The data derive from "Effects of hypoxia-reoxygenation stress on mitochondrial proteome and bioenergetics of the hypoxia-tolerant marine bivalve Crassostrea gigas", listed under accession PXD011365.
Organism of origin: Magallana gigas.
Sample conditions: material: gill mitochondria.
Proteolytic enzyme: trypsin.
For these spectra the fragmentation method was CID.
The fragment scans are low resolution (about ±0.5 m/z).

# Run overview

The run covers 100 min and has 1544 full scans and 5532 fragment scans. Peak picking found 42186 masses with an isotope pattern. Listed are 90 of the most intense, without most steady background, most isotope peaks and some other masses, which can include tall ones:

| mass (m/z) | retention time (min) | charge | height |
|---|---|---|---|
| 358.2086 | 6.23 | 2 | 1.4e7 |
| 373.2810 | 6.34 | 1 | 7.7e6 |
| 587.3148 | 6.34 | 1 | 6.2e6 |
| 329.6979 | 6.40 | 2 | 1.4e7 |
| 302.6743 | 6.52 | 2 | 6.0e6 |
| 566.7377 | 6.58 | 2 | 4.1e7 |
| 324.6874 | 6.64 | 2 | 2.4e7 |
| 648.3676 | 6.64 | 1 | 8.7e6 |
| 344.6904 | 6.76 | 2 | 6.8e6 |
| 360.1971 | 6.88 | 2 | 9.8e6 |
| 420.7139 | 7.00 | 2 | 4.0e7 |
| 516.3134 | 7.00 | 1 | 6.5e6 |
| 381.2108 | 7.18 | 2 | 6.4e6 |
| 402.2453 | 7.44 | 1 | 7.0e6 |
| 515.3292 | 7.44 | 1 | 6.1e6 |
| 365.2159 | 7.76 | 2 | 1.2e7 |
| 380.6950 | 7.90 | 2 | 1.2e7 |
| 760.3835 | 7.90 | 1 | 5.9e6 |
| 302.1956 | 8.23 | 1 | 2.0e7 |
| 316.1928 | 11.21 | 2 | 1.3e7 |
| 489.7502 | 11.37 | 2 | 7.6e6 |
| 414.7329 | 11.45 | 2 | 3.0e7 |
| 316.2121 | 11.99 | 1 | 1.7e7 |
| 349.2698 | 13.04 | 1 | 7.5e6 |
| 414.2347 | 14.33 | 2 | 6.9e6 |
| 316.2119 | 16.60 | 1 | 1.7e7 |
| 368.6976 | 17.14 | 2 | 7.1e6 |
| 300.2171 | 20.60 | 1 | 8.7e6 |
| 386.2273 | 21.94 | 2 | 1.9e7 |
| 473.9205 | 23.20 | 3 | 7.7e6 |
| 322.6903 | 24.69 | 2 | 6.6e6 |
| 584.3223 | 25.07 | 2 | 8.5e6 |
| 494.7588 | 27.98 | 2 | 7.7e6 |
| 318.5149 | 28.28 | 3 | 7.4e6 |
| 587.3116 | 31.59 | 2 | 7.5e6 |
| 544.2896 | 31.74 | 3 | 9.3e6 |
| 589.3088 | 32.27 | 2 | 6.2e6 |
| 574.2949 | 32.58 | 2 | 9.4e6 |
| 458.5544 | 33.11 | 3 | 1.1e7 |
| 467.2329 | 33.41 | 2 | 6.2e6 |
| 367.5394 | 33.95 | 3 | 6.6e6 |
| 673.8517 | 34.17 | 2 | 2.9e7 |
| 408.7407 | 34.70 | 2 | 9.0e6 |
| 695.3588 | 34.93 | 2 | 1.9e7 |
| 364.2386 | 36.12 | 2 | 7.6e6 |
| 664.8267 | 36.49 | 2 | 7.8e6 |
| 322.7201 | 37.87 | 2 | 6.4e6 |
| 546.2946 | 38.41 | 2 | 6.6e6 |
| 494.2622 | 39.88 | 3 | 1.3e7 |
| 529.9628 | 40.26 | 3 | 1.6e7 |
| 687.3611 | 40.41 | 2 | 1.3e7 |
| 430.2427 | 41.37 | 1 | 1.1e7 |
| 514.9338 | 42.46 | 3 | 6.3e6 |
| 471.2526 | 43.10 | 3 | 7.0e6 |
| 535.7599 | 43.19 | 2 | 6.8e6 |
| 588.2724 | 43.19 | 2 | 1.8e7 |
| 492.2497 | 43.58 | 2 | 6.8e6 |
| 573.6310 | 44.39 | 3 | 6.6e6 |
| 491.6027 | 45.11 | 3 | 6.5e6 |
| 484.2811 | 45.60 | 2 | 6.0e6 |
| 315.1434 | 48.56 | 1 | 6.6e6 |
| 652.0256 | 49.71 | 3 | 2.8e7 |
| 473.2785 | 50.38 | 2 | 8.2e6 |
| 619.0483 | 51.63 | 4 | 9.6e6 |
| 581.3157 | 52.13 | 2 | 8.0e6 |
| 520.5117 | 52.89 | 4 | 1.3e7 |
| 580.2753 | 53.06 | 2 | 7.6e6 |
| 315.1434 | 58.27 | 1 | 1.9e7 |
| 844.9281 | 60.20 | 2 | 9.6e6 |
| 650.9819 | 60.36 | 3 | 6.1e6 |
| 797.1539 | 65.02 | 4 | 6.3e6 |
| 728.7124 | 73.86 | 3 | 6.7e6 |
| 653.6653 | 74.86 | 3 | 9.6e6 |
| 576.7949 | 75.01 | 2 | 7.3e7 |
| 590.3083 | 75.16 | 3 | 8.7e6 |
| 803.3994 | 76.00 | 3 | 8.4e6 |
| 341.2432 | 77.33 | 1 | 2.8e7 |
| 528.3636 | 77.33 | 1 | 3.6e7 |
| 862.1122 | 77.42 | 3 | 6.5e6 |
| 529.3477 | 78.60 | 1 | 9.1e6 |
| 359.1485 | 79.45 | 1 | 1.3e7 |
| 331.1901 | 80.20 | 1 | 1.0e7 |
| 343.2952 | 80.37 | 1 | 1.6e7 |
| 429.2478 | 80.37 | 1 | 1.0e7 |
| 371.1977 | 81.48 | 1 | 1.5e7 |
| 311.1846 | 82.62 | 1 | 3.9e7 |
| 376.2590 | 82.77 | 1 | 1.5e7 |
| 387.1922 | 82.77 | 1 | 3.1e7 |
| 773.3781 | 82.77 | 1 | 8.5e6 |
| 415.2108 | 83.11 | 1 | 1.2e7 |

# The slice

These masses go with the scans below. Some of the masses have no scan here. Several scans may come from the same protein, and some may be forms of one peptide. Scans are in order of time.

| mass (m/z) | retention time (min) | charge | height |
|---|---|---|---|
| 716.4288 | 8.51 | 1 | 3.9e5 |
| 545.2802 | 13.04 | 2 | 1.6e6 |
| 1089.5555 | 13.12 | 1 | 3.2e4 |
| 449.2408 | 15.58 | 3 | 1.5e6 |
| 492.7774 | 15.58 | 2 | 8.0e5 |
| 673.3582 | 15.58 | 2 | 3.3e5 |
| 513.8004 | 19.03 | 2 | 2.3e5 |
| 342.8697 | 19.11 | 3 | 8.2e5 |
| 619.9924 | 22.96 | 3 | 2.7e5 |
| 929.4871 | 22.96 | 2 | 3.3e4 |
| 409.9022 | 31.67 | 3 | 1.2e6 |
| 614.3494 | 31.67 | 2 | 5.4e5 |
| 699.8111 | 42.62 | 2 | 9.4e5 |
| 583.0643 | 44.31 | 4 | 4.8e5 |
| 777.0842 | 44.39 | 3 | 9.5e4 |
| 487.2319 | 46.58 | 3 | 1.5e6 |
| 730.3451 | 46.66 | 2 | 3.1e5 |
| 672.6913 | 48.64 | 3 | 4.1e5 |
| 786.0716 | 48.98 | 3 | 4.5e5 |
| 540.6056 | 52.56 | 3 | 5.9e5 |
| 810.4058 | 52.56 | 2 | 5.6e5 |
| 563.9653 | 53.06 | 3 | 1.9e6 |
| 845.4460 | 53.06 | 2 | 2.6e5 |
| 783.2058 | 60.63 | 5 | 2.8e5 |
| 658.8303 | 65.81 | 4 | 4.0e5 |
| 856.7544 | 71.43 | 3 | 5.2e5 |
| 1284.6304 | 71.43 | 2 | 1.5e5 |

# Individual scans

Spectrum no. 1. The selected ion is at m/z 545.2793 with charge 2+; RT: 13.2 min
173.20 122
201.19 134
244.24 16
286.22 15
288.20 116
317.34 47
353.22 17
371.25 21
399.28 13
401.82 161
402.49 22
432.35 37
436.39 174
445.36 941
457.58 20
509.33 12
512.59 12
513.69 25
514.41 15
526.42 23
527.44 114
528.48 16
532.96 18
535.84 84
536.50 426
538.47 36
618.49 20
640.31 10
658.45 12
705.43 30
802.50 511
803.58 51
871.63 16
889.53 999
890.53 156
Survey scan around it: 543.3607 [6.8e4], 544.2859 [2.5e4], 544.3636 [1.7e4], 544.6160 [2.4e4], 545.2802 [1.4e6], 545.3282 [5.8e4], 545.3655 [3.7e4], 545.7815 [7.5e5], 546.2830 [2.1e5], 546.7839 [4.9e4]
Assignment: TVSPSGEGTVR
How sure: 99%
Source protein: Filamin-C (CGI_10003521, K1PW06, Magallana gigas)
Fragment matches:
173.20 a2
201.19 b2
288.20 b3
401.82 y8²⁺
432.35 y4
436.39 y9-H2O²⁺
445.36 y9²⁺
536.50 p-H2O²⁺
618.49 y6
705.43 y7
802.50 y8
803.58 y8 M+1
889.53 y9
890.53 y9 M+1

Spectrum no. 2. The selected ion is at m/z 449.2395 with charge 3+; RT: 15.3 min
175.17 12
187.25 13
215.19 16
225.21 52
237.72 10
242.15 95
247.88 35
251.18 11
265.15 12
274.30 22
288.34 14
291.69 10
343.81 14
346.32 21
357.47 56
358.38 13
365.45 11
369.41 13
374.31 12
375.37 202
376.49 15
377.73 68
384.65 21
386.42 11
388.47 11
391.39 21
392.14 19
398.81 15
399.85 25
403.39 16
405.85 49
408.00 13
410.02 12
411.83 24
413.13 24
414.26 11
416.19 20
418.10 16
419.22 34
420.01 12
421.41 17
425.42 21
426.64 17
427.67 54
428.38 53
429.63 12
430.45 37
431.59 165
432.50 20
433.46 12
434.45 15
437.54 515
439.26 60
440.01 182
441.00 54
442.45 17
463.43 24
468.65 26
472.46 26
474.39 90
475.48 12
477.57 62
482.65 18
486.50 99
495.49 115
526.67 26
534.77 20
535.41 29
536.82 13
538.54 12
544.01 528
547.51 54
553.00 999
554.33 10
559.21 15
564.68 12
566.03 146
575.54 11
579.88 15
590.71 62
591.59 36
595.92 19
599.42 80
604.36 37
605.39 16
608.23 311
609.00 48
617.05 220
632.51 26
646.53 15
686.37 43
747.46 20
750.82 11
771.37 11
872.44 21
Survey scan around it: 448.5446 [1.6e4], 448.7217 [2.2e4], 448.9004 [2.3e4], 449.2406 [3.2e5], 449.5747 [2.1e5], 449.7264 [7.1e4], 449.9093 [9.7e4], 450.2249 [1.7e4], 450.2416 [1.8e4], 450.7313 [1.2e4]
Assignment: IQDNKDGTVTVR
How sure: 99%
Source protein: Filamin-C (CGI_10003521, K1PW06, Magallana gigas)
Fragment matches:
225.21 b2-NH3
242.15 b2
274.30 y2
375.37 y3
376.49 y3 M+1
474.39 y4
475.48 y4 M+1
486.50 b9²⁺ or y9-H2O²⁺
495.49 y9²⁺
544.01 y10-H2O²⁺
553.00 y10²⁺
599.42 b5
617.05 y11²⁺
632.51 y6
747.46 y7
872.44 b8

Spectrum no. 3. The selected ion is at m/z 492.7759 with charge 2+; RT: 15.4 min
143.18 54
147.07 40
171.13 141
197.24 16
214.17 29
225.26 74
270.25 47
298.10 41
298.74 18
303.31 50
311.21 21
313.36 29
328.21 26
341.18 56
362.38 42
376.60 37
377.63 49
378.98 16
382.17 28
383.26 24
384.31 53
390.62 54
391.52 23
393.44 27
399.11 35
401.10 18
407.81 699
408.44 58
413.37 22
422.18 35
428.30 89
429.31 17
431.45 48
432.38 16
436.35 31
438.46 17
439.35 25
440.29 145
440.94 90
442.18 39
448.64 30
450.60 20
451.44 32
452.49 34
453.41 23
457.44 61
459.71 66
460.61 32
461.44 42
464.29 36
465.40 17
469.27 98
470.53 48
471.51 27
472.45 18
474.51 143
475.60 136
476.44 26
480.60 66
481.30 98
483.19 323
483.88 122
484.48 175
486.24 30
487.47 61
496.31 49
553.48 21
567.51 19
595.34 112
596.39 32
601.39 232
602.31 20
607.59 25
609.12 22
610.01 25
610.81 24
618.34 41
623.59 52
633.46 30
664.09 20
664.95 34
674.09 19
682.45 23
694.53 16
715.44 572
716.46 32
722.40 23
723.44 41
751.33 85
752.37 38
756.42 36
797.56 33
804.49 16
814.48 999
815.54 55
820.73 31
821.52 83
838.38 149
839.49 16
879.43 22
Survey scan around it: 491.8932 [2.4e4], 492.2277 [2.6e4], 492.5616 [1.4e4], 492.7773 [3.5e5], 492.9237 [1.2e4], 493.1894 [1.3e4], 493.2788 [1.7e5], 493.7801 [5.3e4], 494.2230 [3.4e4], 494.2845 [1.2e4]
Assignment: AVVNNPSGVK
How sure: 99%
Source protein: Filamin-C (CGI_10003521, K1PW06, Magallana gigas)
Fragment matches:
143.18 a2
147.07 y1
171.13 b2
270.25 b3
303.31 y3
384.31 b4
407.81 y8²⁺
469.27 y5-H2O
481.30 b5-NH3
483.88 p-H2O²⁺
595.34 b6
596.39 b6 M+1
601.39 y6
602.31 y6 M+1
682.45 b7
715.44 y7
716.46 y7 M+1
722.40 b8-NH3
814.48 y8
815.54 y8 M+1
821.52 b9-NH3
838.38 b9
839.49 b9 M+1

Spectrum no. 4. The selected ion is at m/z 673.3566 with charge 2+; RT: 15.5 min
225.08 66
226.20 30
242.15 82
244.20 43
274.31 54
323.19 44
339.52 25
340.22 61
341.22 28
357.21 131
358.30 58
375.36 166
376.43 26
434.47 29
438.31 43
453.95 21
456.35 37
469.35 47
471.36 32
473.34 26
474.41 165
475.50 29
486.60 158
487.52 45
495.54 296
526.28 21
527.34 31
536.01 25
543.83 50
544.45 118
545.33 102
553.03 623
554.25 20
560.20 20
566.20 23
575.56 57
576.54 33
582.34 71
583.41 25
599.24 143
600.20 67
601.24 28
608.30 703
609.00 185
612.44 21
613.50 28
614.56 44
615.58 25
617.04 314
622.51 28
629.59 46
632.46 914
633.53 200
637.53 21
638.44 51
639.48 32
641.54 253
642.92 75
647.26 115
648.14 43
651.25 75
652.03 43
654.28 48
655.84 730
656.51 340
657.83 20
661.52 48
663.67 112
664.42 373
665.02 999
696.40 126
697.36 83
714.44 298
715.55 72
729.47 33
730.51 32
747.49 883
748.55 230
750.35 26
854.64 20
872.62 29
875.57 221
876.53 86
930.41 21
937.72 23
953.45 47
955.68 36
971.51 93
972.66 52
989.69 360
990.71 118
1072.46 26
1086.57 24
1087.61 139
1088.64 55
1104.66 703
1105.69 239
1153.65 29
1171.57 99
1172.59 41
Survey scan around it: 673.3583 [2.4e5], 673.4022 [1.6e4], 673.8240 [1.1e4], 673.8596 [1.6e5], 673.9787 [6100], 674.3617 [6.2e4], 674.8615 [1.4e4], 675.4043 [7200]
The same neutral mass as scan 2, in a different charge state and at about the same time. Shared peaks include that scan's y2, y3, y4, y6, y7, y9²⁺, y10²⁺ and y11²⁺.
Assignment: IQDNKDGTVTVR
How sure: 99%
Source protein: Filamin-C (CGI_10003521, K1PW06, Magallana gigas)
Fragment matches:
242.15 b2
274.31 y2
340.22 b3-NH3
357.21 b3
375.36 y3
376.43 y3 M+1
456.35 y4-H2O
471.36 b4
474.41 y4
475.50 y4 M+1
486.60 y9-H2O²⁺ or b9²⁺
495.54 y9²⁺
553.03 y10²⁺
575.56 y5
582.34 b5-NH3
583.41 b5-NH3 M+1
617.04 y11²⁺
632.46 y6
633.53 y6 M+1
664.42 p-H2O²⁺
696.40 b6-H2O
714.44 b6
715.55 b6 M+1
729.47 y7-H2O
747.49 y7
748.55 y7 M+1
872.62 b8
875.57 y8
876.53 y8 M+1
971.51 b9
989.69 y9
990.71 y9 M+1
1086.57 y10-H2O
1087.61 y10-NH3
1088.64 y10-NH3 M+1
1104.66 y10
1105.69 y10 M+1
1153.65 b11-H2O
1171.57 b11
1172.59 b11 M+1

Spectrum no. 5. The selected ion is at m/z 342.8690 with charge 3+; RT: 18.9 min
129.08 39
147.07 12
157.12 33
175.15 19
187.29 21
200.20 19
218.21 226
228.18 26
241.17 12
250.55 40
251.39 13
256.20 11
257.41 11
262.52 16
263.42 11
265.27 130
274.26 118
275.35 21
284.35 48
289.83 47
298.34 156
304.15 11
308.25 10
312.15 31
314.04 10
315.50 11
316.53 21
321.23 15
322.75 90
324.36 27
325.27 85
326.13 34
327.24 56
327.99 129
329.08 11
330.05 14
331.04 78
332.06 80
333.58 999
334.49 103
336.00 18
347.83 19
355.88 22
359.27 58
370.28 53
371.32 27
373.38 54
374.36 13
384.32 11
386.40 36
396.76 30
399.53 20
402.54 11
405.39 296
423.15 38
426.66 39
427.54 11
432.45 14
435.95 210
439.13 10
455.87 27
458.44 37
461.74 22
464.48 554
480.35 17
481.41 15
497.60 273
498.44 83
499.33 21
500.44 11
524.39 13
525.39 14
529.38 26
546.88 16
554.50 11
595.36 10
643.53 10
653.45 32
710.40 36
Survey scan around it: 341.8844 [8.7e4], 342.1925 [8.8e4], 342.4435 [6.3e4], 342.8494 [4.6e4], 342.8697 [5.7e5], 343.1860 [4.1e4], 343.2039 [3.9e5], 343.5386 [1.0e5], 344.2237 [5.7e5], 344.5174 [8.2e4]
Assignment: VGVKNPVDAK
How sure: 99%
Source protein: Filamin-C (CGI_10003521, K1PW06, Magallana gigas)
Fragment matches:
157.12 b2
218.21 y2
228.18 a3
265.27 y5²⁺
298.34 b6²⁺
333.58 y3
386.40 y7²⁺
405.39 b8²⁺
435.95 y8²⁺
464.48 y9²⁺
529.38 y5

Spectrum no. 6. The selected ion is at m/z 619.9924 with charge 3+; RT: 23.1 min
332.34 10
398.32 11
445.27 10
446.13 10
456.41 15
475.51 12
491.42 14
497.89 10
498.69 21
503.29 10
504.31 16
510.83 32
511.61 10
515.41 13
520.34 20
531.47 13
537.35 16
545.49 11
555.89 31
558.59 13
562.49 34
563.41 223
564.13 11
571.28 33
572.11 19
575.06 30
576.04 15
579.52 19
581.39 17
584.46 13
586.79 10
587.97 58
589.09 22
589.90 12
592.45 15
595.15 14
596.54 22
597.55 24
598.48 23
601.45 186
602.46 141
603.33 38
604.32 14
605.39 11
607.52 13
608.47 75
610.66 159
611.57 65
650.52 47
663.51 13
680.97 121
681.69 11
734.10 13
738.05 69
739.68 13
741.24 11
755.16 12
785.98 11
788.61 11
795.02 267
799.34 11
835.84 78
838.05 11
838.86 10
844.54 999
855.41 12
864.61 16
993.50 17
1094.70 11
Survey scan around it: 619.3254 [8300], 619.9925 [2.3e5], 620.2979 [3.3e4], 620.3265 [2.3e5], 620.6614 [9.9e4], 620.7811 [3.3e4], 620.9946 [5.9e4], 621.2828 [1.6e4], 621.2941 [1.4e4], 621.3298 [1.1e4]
Assignment: AVVNNPSGVKNDTTVTNK
How sure: 99%
Source protein: Filamin-C (CGI_10003521, K1PW06, Magallana gigas)
Fragment matches:
510.83 y9²⁺
562.49 y5
563.41 y16³⁺
596.54 y17³⁺
680.97 y13²⁺
738.05 y14²⁺
795.02 y15²⁺
844.54 y16²⁺

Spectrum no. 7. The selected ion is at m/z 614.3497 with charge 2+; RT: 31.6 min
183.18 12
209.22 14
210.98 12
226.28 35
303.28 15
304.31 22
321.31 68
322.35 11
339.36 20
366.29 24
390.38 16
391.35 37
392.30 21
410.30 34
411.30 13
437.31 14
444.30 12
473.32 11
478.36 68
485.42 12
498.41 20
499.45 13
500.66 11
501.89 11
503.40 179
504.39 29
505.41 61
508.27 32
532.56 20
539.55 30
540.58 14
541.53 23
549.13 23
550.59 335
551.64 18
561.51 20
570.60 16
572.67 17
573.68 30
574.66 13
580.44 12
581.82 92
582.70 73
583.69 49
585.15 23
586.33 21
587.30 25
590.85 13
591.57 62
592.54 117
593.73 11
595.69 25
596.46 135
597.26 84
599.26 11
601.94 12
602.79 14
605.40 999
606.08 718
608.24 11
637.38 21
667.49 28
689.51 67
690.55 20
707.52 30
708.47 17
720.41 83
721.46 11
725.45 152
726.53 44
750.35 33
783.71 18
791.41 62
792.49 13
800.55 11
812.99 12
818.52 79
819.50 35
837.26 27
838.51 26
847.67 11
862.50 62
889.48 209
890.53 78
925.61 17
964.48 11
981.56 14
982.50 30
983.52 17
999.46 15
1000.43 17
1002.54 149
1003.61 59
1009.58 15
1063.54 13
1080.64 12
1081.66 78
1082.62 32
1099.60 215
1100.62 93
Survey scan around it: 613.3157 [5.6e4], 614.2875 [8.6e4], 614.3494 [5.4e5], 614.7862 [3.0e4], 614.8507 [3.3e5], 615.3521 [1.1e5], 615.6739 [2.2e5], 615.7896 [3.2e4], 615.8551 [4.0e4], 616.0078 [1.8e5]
Assignment: KPLAEADLSGVK
How sure: 99%
Source protein: Filamin-C (CGI_10003521, K1PW06, Magallana gigas)
Fragment matches:
226.28 b2
321.31 b3-H2O
339.36 b3
410.30 b4
411.30 b4 M+1
503.40 y5
504.39 y5 M+1
550.59 y11²⁺
592.54 b6-H2O
593.73 b6-H2O M+1
605.40 p-H2O²⁺
689.51 y7
690.55 y7 M+1
707.52 b7-H2O
725.45 b7
726.53 b7 M+1
818.52 y8
819.50 y8 M+1
838.51 b8
889.48 y9
890.53 y9 M+1
982.50 b10
983.52 b10 M+1
1002.54 y10
1003.61 y10 M+1
1099.60 y11
1100.62 y11 M+1

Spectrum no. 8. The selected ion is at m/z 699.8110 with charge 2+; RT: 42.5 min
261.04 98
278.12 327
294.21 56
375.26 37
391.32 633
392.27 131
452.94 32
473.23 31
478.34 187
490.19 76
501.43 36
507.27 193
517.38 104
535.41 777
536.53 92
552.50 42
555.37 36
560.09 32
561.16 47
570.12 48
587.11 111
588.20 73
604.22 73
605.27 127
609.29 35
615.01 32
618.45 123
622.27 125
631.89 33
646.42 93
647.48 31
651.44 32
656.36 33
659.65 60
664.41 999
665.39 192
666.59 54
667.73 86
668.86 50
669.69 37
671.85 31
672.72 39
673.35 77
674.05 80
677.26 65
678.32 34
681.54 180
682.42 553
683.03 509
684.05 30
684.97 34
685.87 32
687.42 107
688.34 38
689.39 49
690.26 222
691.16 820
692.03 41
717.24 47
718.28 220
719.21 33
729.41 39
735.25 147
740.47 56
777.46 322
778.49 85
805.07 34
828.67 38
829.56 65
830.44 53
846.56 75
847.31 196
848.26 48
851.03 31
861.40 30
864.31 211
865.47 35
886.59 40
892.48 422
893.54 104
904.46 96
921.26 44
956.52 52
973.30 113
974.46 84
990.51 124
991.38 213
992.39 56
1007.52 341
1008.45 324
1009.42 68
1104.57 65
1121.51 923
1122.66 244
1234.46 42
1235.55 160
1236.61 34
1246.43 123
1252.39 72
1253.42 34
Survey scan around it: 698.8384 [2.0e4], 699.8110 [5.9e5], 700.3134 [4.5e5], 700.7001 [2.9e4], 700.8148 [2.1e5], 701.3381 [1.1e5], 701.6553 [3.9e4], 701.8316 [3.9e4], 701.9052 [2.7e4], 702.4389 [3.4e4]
Assignment: YNNDDIEGSPFK
How sure: 99%
Source protein: Filamin-C (CGI_10003521, K1PW06, Magallana gigas)
Fragment matches:
261.04 b2-NH3
278.12 b2
294.21 y2
375.26 b3-NH3
391.32 y3
478.34 y4
490.19 b4-NH3
507.27 b4
517.38 y5-H2O
535.41 y5
536.53 y5 M+1
604.22 b5-H2O
605.27 b5-NH3
618.45 y11²⁺
622.27 b5
646.42 y6-H2O
647.48 y6-H2O M+1
664.41 y6
665.39 y6 M+1
691.16 p-H2O²⁺
717.24 b6-H2O
718.28 b6-NH3
719.21 b6-NH3 M+1
735.25 b6
777.46 y7
778.49 y7 M+1
847.31 b7-NH3
848.26 b7-NH3 M+1
864.31 b7
865.47 b7 M+1
892.48 y8
893.54 y8 M+1
904.46 b8-NH3
990.51 y9-NH3 or b9-H2O
991.38 b9-NH3
992.39 b9-NH3 M+1
1007.52 y9
1104.57 y10-NH3
1121.51 y10
1122.66 y10 M+1
1234.46 b11-H2O
1235.55 y11 or b11-NH3

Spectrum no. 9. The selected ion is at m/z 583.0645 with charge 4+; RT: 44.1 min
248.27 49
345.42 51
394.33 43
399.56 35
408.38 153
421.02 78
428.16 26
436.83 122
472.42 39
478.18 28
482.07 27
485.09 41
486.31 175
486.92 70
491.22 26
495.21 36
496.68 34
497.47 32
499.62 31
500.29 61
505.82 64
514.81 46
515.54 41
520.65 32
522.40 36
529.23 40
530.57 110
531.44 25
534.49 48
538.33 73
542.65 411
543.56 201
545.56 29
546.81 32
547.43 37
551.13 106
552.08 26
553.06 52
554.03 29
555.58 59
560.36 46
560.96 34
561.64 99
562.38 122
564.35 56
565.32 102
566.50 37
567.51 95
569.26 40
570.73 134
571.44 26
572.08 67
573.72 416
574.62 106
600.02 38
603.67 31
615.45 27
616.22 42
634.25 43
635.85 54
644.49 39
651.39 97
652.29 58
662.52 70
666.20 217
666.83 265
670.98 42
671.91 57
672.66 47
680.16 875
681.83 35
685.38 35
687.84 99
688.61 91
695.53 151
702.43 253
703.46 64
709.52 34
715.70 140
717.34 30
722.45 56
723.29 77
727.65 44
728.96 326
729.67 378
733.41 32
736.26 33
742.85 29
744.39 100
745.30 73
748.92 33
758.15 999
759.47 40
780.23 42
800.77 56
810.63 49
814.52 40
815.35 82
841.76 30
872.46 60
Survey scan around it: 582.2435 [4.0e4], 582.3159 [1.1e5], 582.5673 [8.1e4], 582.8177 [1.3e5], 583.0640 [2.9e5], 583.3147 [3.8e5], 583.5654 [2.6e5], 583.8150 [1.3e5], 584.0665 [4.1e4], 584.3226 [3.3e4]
Assignment: NAKYPGAIGVGIEGPKEATIDTK
How sure: 99%
Source protein: Filamin-C (CGI_10003521, K1PW06, Magallana gigas)
Fragment matches:
408.38 b8²⁺
436.83 b9²⁺
486.31 b10²⁺
530.57 y10²⁺
562.38 b12-H2O²⁺
651.39 y12²⁺
680.16 y13²⁺
702.43 b7
703.46 b7 M+1
715.70 y21³⁺
729.67 y14²⁺
758.15 y15²⁺
815.35 b8
872.46 b9

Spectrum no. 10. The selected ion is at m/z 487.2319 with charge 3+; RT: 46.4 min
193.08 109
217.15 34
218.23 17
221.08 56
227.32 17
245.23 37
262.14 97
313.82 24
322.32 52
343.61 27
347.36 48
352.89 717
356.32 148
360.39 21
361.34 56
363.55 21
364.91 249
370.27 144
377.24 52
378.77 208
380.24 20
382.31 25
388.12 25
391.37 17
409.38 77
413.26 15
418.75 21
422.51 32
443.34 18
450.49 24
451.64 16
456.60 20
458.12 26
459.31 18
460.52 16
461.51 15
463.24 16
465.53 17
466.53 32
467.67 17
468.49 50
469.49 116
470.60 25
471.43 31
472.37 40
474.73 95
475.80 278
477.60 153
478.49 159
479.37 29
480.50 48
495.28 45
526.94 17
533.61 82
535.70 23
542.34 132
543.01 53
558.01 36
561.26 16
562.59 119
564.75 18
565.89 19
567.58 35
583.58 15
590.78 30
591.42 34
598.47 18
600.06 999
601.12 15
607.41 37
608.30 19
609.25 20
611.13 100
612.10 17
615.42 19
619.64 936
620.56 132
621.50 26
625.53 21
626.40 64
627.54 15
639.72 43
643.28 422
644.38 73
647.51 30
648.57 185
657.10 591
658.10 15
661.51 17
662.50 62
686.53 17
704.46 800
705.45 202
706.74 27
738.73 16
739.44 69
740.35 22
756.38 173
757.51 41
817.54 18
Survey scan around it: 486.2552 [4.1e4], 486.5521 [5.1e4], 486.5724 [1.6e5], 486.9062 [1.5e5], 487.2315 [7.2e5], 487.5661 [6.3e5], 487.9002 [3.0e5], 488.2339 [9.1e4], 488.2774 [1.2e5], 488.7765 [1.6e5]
Assignment: FNDEHIPESPFK
How sure: 99%
Source protein: Filamin-C (CGI_10003521, K1PW06, Magallana gigas)
Fragment matches:
262.14 b2
352.89 y6²⁺
377.24 b3
378.77 b6²⁺
409.38 y7²⁺
542.34 y9²⁺
600.06 y10²⁺
607.41 y5
608.30 y5 M+1
643.28 b5
644.38 b5 M+1
648.57 b11-H2O²⁺ or y11-NH3²⁺
657.10 y11²⁺
704.46 y6
705.45 y6 M+1
756.38 b6
757.51 b6 M+1

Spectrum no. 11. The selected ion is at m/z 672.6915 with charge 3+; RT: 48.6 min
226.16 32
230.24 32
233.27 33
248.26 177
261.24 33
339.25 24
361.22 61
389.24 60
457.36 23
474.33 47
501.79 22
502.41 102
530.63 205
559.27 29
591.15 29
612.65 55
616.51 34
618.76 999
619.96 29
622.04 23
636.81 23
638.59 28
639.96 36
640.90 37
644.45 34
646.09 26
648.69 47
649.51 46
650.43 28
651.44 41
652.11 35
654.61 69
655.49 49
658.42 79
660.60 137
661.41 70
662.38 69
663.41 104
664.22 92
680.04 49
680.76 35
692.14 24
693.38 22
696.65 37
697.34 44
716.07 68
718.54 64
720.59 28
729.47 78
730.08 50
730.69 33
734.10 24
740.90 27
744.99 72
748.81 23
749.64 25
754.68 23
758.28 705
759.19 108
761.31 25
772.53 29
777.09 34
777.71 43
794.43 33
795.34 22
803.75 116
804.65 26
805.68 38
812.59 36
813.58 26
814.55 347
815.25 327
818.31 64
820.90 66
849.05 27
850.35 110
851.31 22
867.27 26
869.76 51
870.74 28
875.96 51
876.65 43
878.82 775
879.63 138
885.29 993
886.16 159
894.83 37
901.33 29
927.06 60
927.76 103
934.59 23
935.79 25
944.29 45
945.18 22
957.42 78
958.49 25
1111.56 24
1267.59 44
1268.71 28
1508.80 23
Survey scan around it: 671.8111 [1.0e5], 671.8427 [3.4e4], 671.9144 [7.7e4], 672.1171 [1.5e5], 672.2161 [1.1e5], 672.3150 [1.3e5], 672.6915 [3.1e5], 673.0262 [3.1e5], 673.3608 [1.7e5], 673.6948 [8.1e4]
Compared with scan 9, this peptide measures about 313.18 Da lighter. Recurring here: that scan's y10²⁺, y12²⁺, y13²⁺, y14²⁺ and y15²⁺. Moved by the same mass: scan 9's b8 to 502.41 (b5 here).
Assignment: YPGAIGVGIEGPKEATIDTK
How sure: 99%
Source protein: Filamin-C (CGI_10003521, K1PW06, Magallana gigas)
Fragment matches:
233.27 a2
248.26 y2
261.24 b2
502.41 b5
530.63 y10²⁺
618.76 y19³⁺
651.44 y12²⁺
658.42 b7
680.04 y13²⁺
729.47 y14²⁺
758.28 y15²⁺
814.55 y16²⁺
850.35 y17²⁺
878.82 y18²⁺
885.29 b18²⁺
1111.56 b12

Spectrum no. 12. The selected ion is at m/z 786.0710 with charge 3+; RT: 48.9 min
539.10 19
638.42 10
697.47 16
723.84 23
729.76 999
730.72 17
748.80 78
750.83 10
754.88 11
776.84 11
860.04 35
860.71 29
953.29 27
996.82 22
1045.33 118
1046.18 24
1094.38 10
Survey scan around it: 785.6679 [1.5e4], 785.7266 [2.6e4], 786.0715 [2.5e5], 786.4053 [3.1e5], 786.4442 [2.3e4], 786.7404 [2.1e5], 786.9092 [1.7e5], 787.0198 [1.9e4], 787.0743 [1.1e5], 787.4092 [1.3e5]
Assignment: IGPPSGEPIDTTDSGVKAYGPGLK
How sure: 90%
Source protein: Filamin-C (CGI_10003521, K1PW06, Magallana gigas)
Fragment matches:
729.76 y22³⁺
860.04 y17²⁺
953.29 y19²⁺
996.82 y20²⁺
1045.33 y21²⁺

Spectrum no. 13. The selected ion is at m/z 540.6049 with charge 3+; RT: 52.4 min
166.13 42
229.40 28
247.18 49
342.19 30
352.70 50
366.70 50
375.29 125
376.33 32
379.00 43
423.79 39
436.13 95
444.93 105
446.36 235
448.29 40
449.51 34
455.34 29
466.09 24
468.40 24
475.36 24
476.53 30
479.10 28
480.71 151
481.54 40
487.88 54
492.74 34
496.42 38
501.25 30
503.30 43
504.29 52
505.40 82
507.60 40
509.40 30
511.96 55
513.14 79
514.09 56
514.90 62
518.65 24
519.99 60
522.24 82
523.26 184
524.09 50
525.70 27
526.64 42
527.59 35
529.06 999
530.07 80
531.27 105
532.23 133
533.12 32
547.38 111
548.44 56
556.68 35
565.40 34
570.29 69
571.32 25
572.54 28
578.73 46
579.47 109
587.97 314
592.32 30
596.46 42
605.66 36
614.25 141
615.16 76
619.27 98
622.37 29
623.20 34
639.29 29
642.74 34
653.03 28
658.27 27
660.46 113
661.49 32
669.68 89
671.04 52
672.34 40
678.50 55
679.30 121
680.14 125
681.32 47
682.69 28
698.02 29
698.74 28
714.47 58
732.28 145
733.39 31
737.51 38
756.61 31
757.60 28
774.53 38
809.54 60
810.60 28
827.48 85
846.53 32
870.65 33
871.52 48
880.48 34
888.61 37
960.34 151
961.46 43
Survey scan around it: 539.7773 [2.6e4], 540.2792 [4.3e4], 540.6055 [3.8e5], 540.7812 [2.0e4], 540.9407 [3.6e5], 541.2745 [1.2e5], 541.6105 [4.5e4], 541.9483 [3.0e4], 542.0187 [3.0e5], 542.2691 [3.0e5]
Assignment: VM[Oxidation]EQDINNLTASIR
How sure: 99%
Source protein: Filamin-C (CGI_10003521, K1PW06, Magallana gigas)
Fragment matches:
247.18 b2
375.29 y3
444.93 y8²⁺
446.36 y4
480.71 b8²⁺
504.29 b4
547.38 y5
587.97 b10²⁺
619.27 b5
660.46 y6
661.49 y6 M+1
732.28 b6
733.39 b6 M+1
774.53 y7
888.61 y8
960.34 b8
961.46 b8 M+1

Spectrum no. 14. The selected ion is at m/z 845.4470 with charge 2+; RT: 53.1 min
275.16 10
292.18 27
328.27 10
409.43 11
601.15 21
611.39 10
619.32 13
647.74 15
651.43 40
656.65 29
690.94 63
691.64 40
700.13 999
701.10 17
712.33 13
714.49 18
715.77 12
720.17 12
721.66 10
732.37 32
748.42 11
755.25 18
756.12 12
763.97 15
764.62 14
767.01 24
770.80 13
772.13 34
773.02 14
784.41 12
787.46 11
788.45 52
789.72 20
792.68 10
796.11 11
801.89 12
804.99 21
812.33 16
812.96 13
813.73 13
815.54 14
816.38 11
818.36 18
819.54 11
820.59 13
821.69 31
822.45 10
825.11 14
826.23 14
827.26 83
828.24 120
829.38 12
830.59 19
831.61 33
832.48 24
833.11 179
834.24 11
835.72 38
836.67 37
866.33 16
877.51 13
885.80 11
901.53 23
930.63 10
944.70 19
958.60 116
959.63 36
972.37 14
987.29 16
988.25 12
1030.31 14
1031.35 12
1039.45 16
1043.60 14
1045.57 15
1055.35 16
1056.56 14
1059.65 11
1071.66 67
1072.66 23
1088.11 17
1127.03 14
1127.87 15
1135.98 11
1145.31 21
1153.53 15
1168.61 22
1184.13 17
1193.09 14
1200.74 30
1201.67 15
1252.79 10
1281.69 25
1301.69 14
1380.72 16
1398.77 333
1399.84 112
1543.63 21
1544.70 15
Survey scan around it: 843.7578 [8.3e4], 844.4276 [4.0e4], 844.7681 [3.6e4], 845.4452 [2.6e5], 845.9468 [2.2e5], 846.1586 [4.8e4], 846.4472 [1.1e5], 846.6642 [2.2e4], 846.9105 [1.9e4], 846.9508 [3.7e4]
Assignment: YQPTEIGLHELYVK
How sure: 99%
Source protein: Filamin-C (CGI_10003521, K1PW06, Magallana gigas)
Fragment matches:
292.18 b2
651.43 y5
690.94 y12-H2O²⁺
700.13 y12²⁺
732.37 b6
788.45 y6
901.53 y7
958.60 y8
959.63 y8 M+1
1071.66 y9
1072.66 y9 M+1
1168.61 b10
1200.74 y10
1201.67 y10 M+1
1281.69 b11
1398.77 y12
1399.84 y12 M+1

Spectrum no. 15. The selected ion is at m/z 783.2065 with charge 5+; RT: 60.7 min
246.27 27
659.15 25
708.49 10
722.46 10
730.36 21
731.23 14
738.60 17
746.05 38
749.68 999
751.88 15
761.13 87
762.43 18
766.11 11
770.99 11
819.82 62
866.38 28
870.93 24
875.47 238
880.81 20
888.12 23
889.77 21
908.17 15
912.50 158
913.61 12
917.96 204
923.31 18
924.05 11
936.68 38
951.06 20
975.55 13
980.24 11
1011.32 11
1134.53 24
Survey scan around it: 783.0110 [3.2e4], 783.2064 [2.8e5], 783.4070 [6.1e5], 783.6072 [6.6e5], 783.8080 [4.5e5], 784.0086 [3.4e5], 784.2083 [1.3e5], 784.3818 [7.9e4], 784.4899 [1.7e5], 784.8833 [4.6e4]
Assignment: IGPPSGEPIDTTDSGVKAYGPGLKN[Deamidated]GIADKPAVFTVDAR
How sure: 50%
Also possible: IGPPSGEPIDTTDSGVKAYGPGLKNGIADKPAVFTVDAR via the M+1 peak 5%
Either deamidation, or the instrument picked a heavier isotope.
Source protein: Filamin-C (CGI_10003521, K1PW06, Magallana gigas), if the peptide is right
Fragment matches (best match):
246.27 y2
730.36 y14²⁺
875.47 b27³⁺

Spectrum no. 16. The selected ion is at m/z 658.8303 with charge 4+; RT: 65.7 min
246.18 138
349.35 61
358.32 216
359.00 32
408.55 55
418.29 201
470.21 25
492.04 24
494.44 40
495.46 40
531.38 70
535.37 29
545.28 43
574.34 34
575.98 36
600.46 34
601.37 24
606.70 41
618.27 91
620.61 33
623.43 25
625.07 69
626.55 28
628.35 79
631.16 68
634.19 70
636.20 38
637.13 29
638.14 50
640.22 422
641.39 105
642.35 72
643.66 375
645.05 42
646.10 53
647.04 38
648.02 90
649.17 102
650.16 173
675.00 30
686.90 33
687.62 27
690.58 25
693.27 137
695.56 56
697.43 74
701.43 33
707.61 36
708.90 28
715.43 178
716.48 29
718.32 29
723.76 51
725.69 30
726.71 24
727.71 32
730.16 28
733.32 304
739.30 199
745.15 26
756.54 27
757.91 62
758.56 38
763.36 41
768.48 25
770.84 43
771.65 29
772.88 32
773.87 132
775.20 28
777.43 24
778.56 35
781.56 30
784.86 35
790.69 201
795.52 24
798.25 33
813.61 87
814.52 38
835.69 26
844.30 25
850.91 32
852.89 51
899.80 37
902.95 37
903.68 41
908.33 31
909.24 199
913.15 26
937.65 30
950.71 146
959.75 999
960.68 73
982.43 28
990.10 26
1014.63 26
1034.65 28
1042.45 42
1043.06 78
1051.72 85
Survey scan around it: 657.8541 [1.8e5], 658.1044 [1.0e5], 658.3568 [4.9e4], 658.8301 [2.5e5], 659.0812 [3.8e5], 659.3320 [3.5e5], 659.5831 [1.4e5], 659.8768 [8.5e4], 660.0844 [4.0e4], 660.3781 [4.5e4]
Assignment: FNDEHIPESPFKVYITPSIGDAR
How sure: 99%
Source protein: Filamin-C (CGI_10003521, K1PW06, Magallana gigas)
Fragment matches:
246.18 y2
358.32 y7²⁺
418.29 y4
531.38 y5
618.27 y6
640.22 b16³⁺
697.43 y7-H2O
715.43 y7
716.48 y7 M+1
739.30 b19³⁺ or b6-NH3
909.24 b15²⁺
950.71 b16-H2O²⁺
959.75 b16²⁺
982.43 b8
1051.72 b18²⁺

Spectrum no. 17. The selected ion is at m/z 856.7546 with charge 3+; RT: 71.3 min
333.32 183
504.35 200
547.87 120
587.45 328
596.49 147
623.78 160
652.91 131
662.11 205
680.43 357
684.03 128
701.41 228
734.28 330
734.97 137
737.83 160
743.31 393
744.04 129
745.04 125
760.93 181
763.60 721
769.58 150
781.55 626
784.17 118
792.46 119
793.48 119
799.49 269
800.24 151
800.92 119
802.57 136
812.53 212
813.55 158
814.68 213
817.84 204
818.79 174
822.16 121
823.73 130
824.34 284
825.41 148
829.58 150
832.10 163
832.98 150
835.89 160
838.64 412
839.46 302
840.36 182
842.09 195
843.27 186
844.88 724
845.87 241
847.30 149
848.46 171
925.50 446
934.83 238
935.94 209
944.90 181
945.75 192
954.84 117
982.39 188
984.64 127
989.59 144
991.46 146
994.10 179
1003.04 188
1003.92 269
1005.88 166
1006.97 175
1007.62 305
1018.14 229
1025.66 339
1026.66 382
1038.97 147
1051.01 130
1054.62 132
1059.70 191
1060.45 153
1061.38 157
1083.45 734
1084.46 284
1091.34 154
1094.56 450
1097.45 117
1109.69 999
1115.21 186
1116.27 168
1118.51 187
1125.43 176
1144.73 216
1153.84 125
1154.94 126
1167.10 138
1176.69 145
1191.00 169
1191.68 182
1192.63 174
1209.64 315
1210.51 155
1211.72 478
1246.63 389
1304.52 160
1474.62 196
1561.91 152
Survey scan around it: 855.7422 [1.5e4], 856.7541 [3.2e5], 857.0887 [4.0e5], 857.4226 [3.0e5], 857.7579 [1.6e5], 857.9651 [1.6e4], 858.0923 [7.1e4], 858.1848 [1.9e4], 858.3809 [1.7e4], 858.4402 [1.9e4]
Assignment: VYGPGLNPEGVYLDSPTEFTVDAK
How sure: 99%
Source protein: Filamin-C (CGI_10003521, K1PW06, Magallana gigas)
Fragment matches:
333.32 y3
504.35 y9²⁺
547.87 y10²⁺
587.45 b6
623.78 b12²⁺
662.11 y12²⁺
680.43 y6
701.41 b7
737.83 b14²⁺
743.31 y13²⁺
781.55 b15²⁺
792.46 y7-NH3
934.83 y17²⁺
984.64 b10
989.59 y9-H2O
991.46 y18²⁺
1007.62 y9
1094.56 y10
1109.69 b21-H2O²⁺
1118.51 b21²⁺
1125.43 y21²⁺
1153.84 y22²⁺
1209.64 y11
1210.51 y11 M+1
1211.72 b23²⁺
1246.63 b12
1561.91 b15

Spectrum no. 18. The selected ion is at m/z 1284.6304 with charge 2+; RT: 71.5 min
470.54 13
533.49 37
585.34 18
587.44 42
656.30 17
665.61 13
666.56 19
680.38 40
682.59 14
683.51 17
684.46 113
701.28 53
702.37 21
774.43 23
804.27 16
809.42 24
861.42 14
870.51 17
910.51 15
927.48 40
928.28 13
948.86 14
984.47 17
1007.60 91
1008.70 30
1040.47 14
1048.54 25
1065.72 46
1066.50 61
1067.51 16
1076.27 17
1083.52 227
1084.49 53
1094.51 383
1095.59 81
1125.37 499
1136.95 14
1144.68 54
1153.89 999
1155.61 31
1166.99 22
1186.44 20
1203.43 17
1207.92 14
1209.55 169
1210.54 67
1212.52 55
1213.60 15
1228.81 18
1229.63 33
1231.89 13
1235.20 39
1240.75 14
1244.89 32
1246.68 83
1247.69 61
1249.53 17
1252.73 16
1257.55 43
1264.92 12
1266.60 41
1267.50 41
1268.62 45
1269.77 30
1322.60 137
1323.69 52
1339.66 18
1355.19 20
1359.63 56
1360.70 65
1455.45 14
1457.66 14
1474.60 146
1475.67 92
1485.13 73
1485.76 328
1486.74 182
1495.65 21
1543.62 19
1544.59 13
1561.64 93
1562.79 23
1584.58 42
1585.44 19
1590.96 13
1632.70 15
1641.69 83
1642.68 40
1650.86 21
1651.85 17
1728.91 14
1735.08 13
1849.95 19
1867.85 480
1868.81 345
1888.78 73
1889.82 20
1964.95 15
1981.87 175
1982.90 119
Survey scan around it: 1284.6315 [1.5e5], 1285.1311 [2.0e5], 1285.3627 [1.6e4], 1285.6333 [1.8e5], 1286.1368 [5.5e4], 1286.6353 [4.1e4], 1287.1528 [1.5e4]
The same neutral mass as scan 17, at another charge and at about the same time. The peaks in common include that scan's b12, b15, y6, y9, y10, y11, y21²⁺ and y22²⁺.
Assignment: VYGPGLNPEGVYLDSPTEFTVDAK
How sure: 99%
Source protein: Filamin-C (CGI_10003521, K1PW06, Magallana gigas)
Fragment matches:
533.49 y5
587.44 b6
680.38 y6
684.46 b7-NH3
701.28 b7
702.37 b7 M+1
809.42 y7
927.48 b9
928.28 b9 M+1
1007.60 y9
1008.70 y9 M+1
1066.50 b11-NH3
1067.51 b11-NH3 M+1
1083.52 b11
1084.49 b11 M+1
1094.51 y10
1095.59 y10 M+1
1125.37 y21²⁺
1153.89 y22²⁺
1209.55 y11
1210.54 y11 M+1
1229.63 b12-NH3
1235.20 y23²⁺
1246.68 b12
1247.69 b12 M+1
1322.60 y12
1323.69 y12 M+1
1359.63 b13
1474.60 b14
1475.67 b14 M+1
1485.76 y13
1486.74 y13 M+1
1561.64 b15
1562.79 b15 M+1
1584.58 y14
1585.44 y14 M+1
1641.69 y15 or b16-NH3
1867.85 y17
1868.81 y17 M+1
1888.78 b18
1889.82 b18 M+1
1981.87 y18
1982.90 y18 M+1

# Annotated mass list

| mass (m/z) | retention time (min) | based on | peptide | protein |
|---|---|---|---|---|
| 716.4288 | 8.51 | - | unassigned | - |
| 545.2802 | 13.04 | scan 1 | TVSPSGEGTVR | Filamin-C (K1PW06) |
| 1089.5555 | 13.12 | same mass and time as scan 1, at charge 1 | TVSPSGEGTVR | Filamin-C (K1PW06) |
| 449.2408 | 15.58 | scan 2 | IQDNKDGTVTVR | Filamin-C (K1PW06) |
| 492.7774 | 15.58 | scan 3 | AVVNNPSGVK | Filamin-C (K1PW06) |
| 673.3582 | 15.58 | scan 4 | IQDNKDGTVTVR | Filamin-C (K1PW06) |
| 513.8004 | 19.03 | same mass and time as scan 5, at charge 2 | VGVKNPVDAK | Filamin-C (K1PW06) |
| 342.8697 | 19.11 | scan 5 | VGVKNPVDAK | Filamin-C (K1PW06) |
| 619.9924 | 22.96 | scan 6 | AVVNNPSGVKNDTTVTNK | Filamin-C (K1PW06) |
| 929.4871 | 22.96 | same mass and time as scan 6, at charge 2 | AVVNNPSGVKNDTTVTNK | Filamin-C (K1PW06) |
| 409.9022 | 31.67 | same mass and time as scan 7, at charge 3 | KPLAEADLSGVK | Filamin-C (K1PW06) |
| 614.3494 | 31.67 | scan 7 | KPLAEADLSGVK | Filamin-C (K1PW06) |
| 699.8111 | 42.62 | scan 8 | YNNDDIEGSPFK | Filamin-C (K1PW06) |
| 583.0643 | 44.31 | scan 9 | NAKYPGAIGVGIEGPKEATIDTK | Filamin-C (K1PW06) |
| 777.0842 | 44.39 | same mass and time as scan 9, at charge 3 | NAKYPGAIGVGIEGPKEATIDTK | Filamin-C (K1PW06) |
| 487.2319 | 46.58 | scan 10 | FNDEHIPESPFK | Filamin-C (K1PW06) |
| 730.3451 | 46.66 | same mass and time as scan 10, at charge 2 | FNDEHIPESPFK | Filamin-C (K1PW06) |
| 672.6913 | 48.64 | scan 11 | YPGAIGVGIEGPKEATIDTK | Filamin-C (K1PW06) |
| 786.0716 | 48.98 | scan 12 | IGPPSGEPIDTTDSGVKAYGPGLK | Filamin-C (K1PW06) |
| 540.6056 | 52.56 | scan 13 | VM[Oxidation]EQDINNLTASIR | Filamin-C (K1PW06) |
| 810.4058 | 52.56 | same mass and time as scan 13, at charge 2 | VM[Oxidation]EQDINNLTASIR | Filamin-C (K1PW06) |
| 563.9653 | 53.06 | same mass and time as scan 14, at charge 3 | YQPTEIGLHELYVK | Filamin-C (K1PW06) |
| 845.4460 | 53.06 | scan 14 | YQPTEIGLHELYVK | Filamin-C (K1PW06) |
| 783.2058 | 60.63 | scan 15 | IGPPSGEPIDTTDSGVKAYGPGLKN[Deamidated]GIADKPAVFTVDAR (uncertain) | Filamin-C (K1PW06), if the peptide is right |
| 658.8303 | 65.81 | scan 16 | FNDEHIPESPFKVYITPSIGDAR | Filamin-C (K1PW06) |
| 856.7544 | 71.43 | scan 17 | VYGPGLNPEGVYLDSPTEFTVDAK | Filamin-C (K1PW06) |
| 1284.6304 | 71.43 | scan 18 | VYGPGLNPEGVYLDSPTEFTVDAK | Filamin-C (K1PW06) |

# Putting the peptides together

- Scans 1, 2, 3, 4, 5, 6, 7, 8, 9, 10, 11, 12, 13, 14, 16, 17 and 18: 15 peptides of Filamin-C (CGI_10003521, K1PW06, Magallana gigas). These scans cover residues 1501-1524, 1540-1562, 1609-1673, 1801-1810, 2173-2210, 2328-2341 and 2684-2706 of its 3016 residues. Scan 15 may belong here too.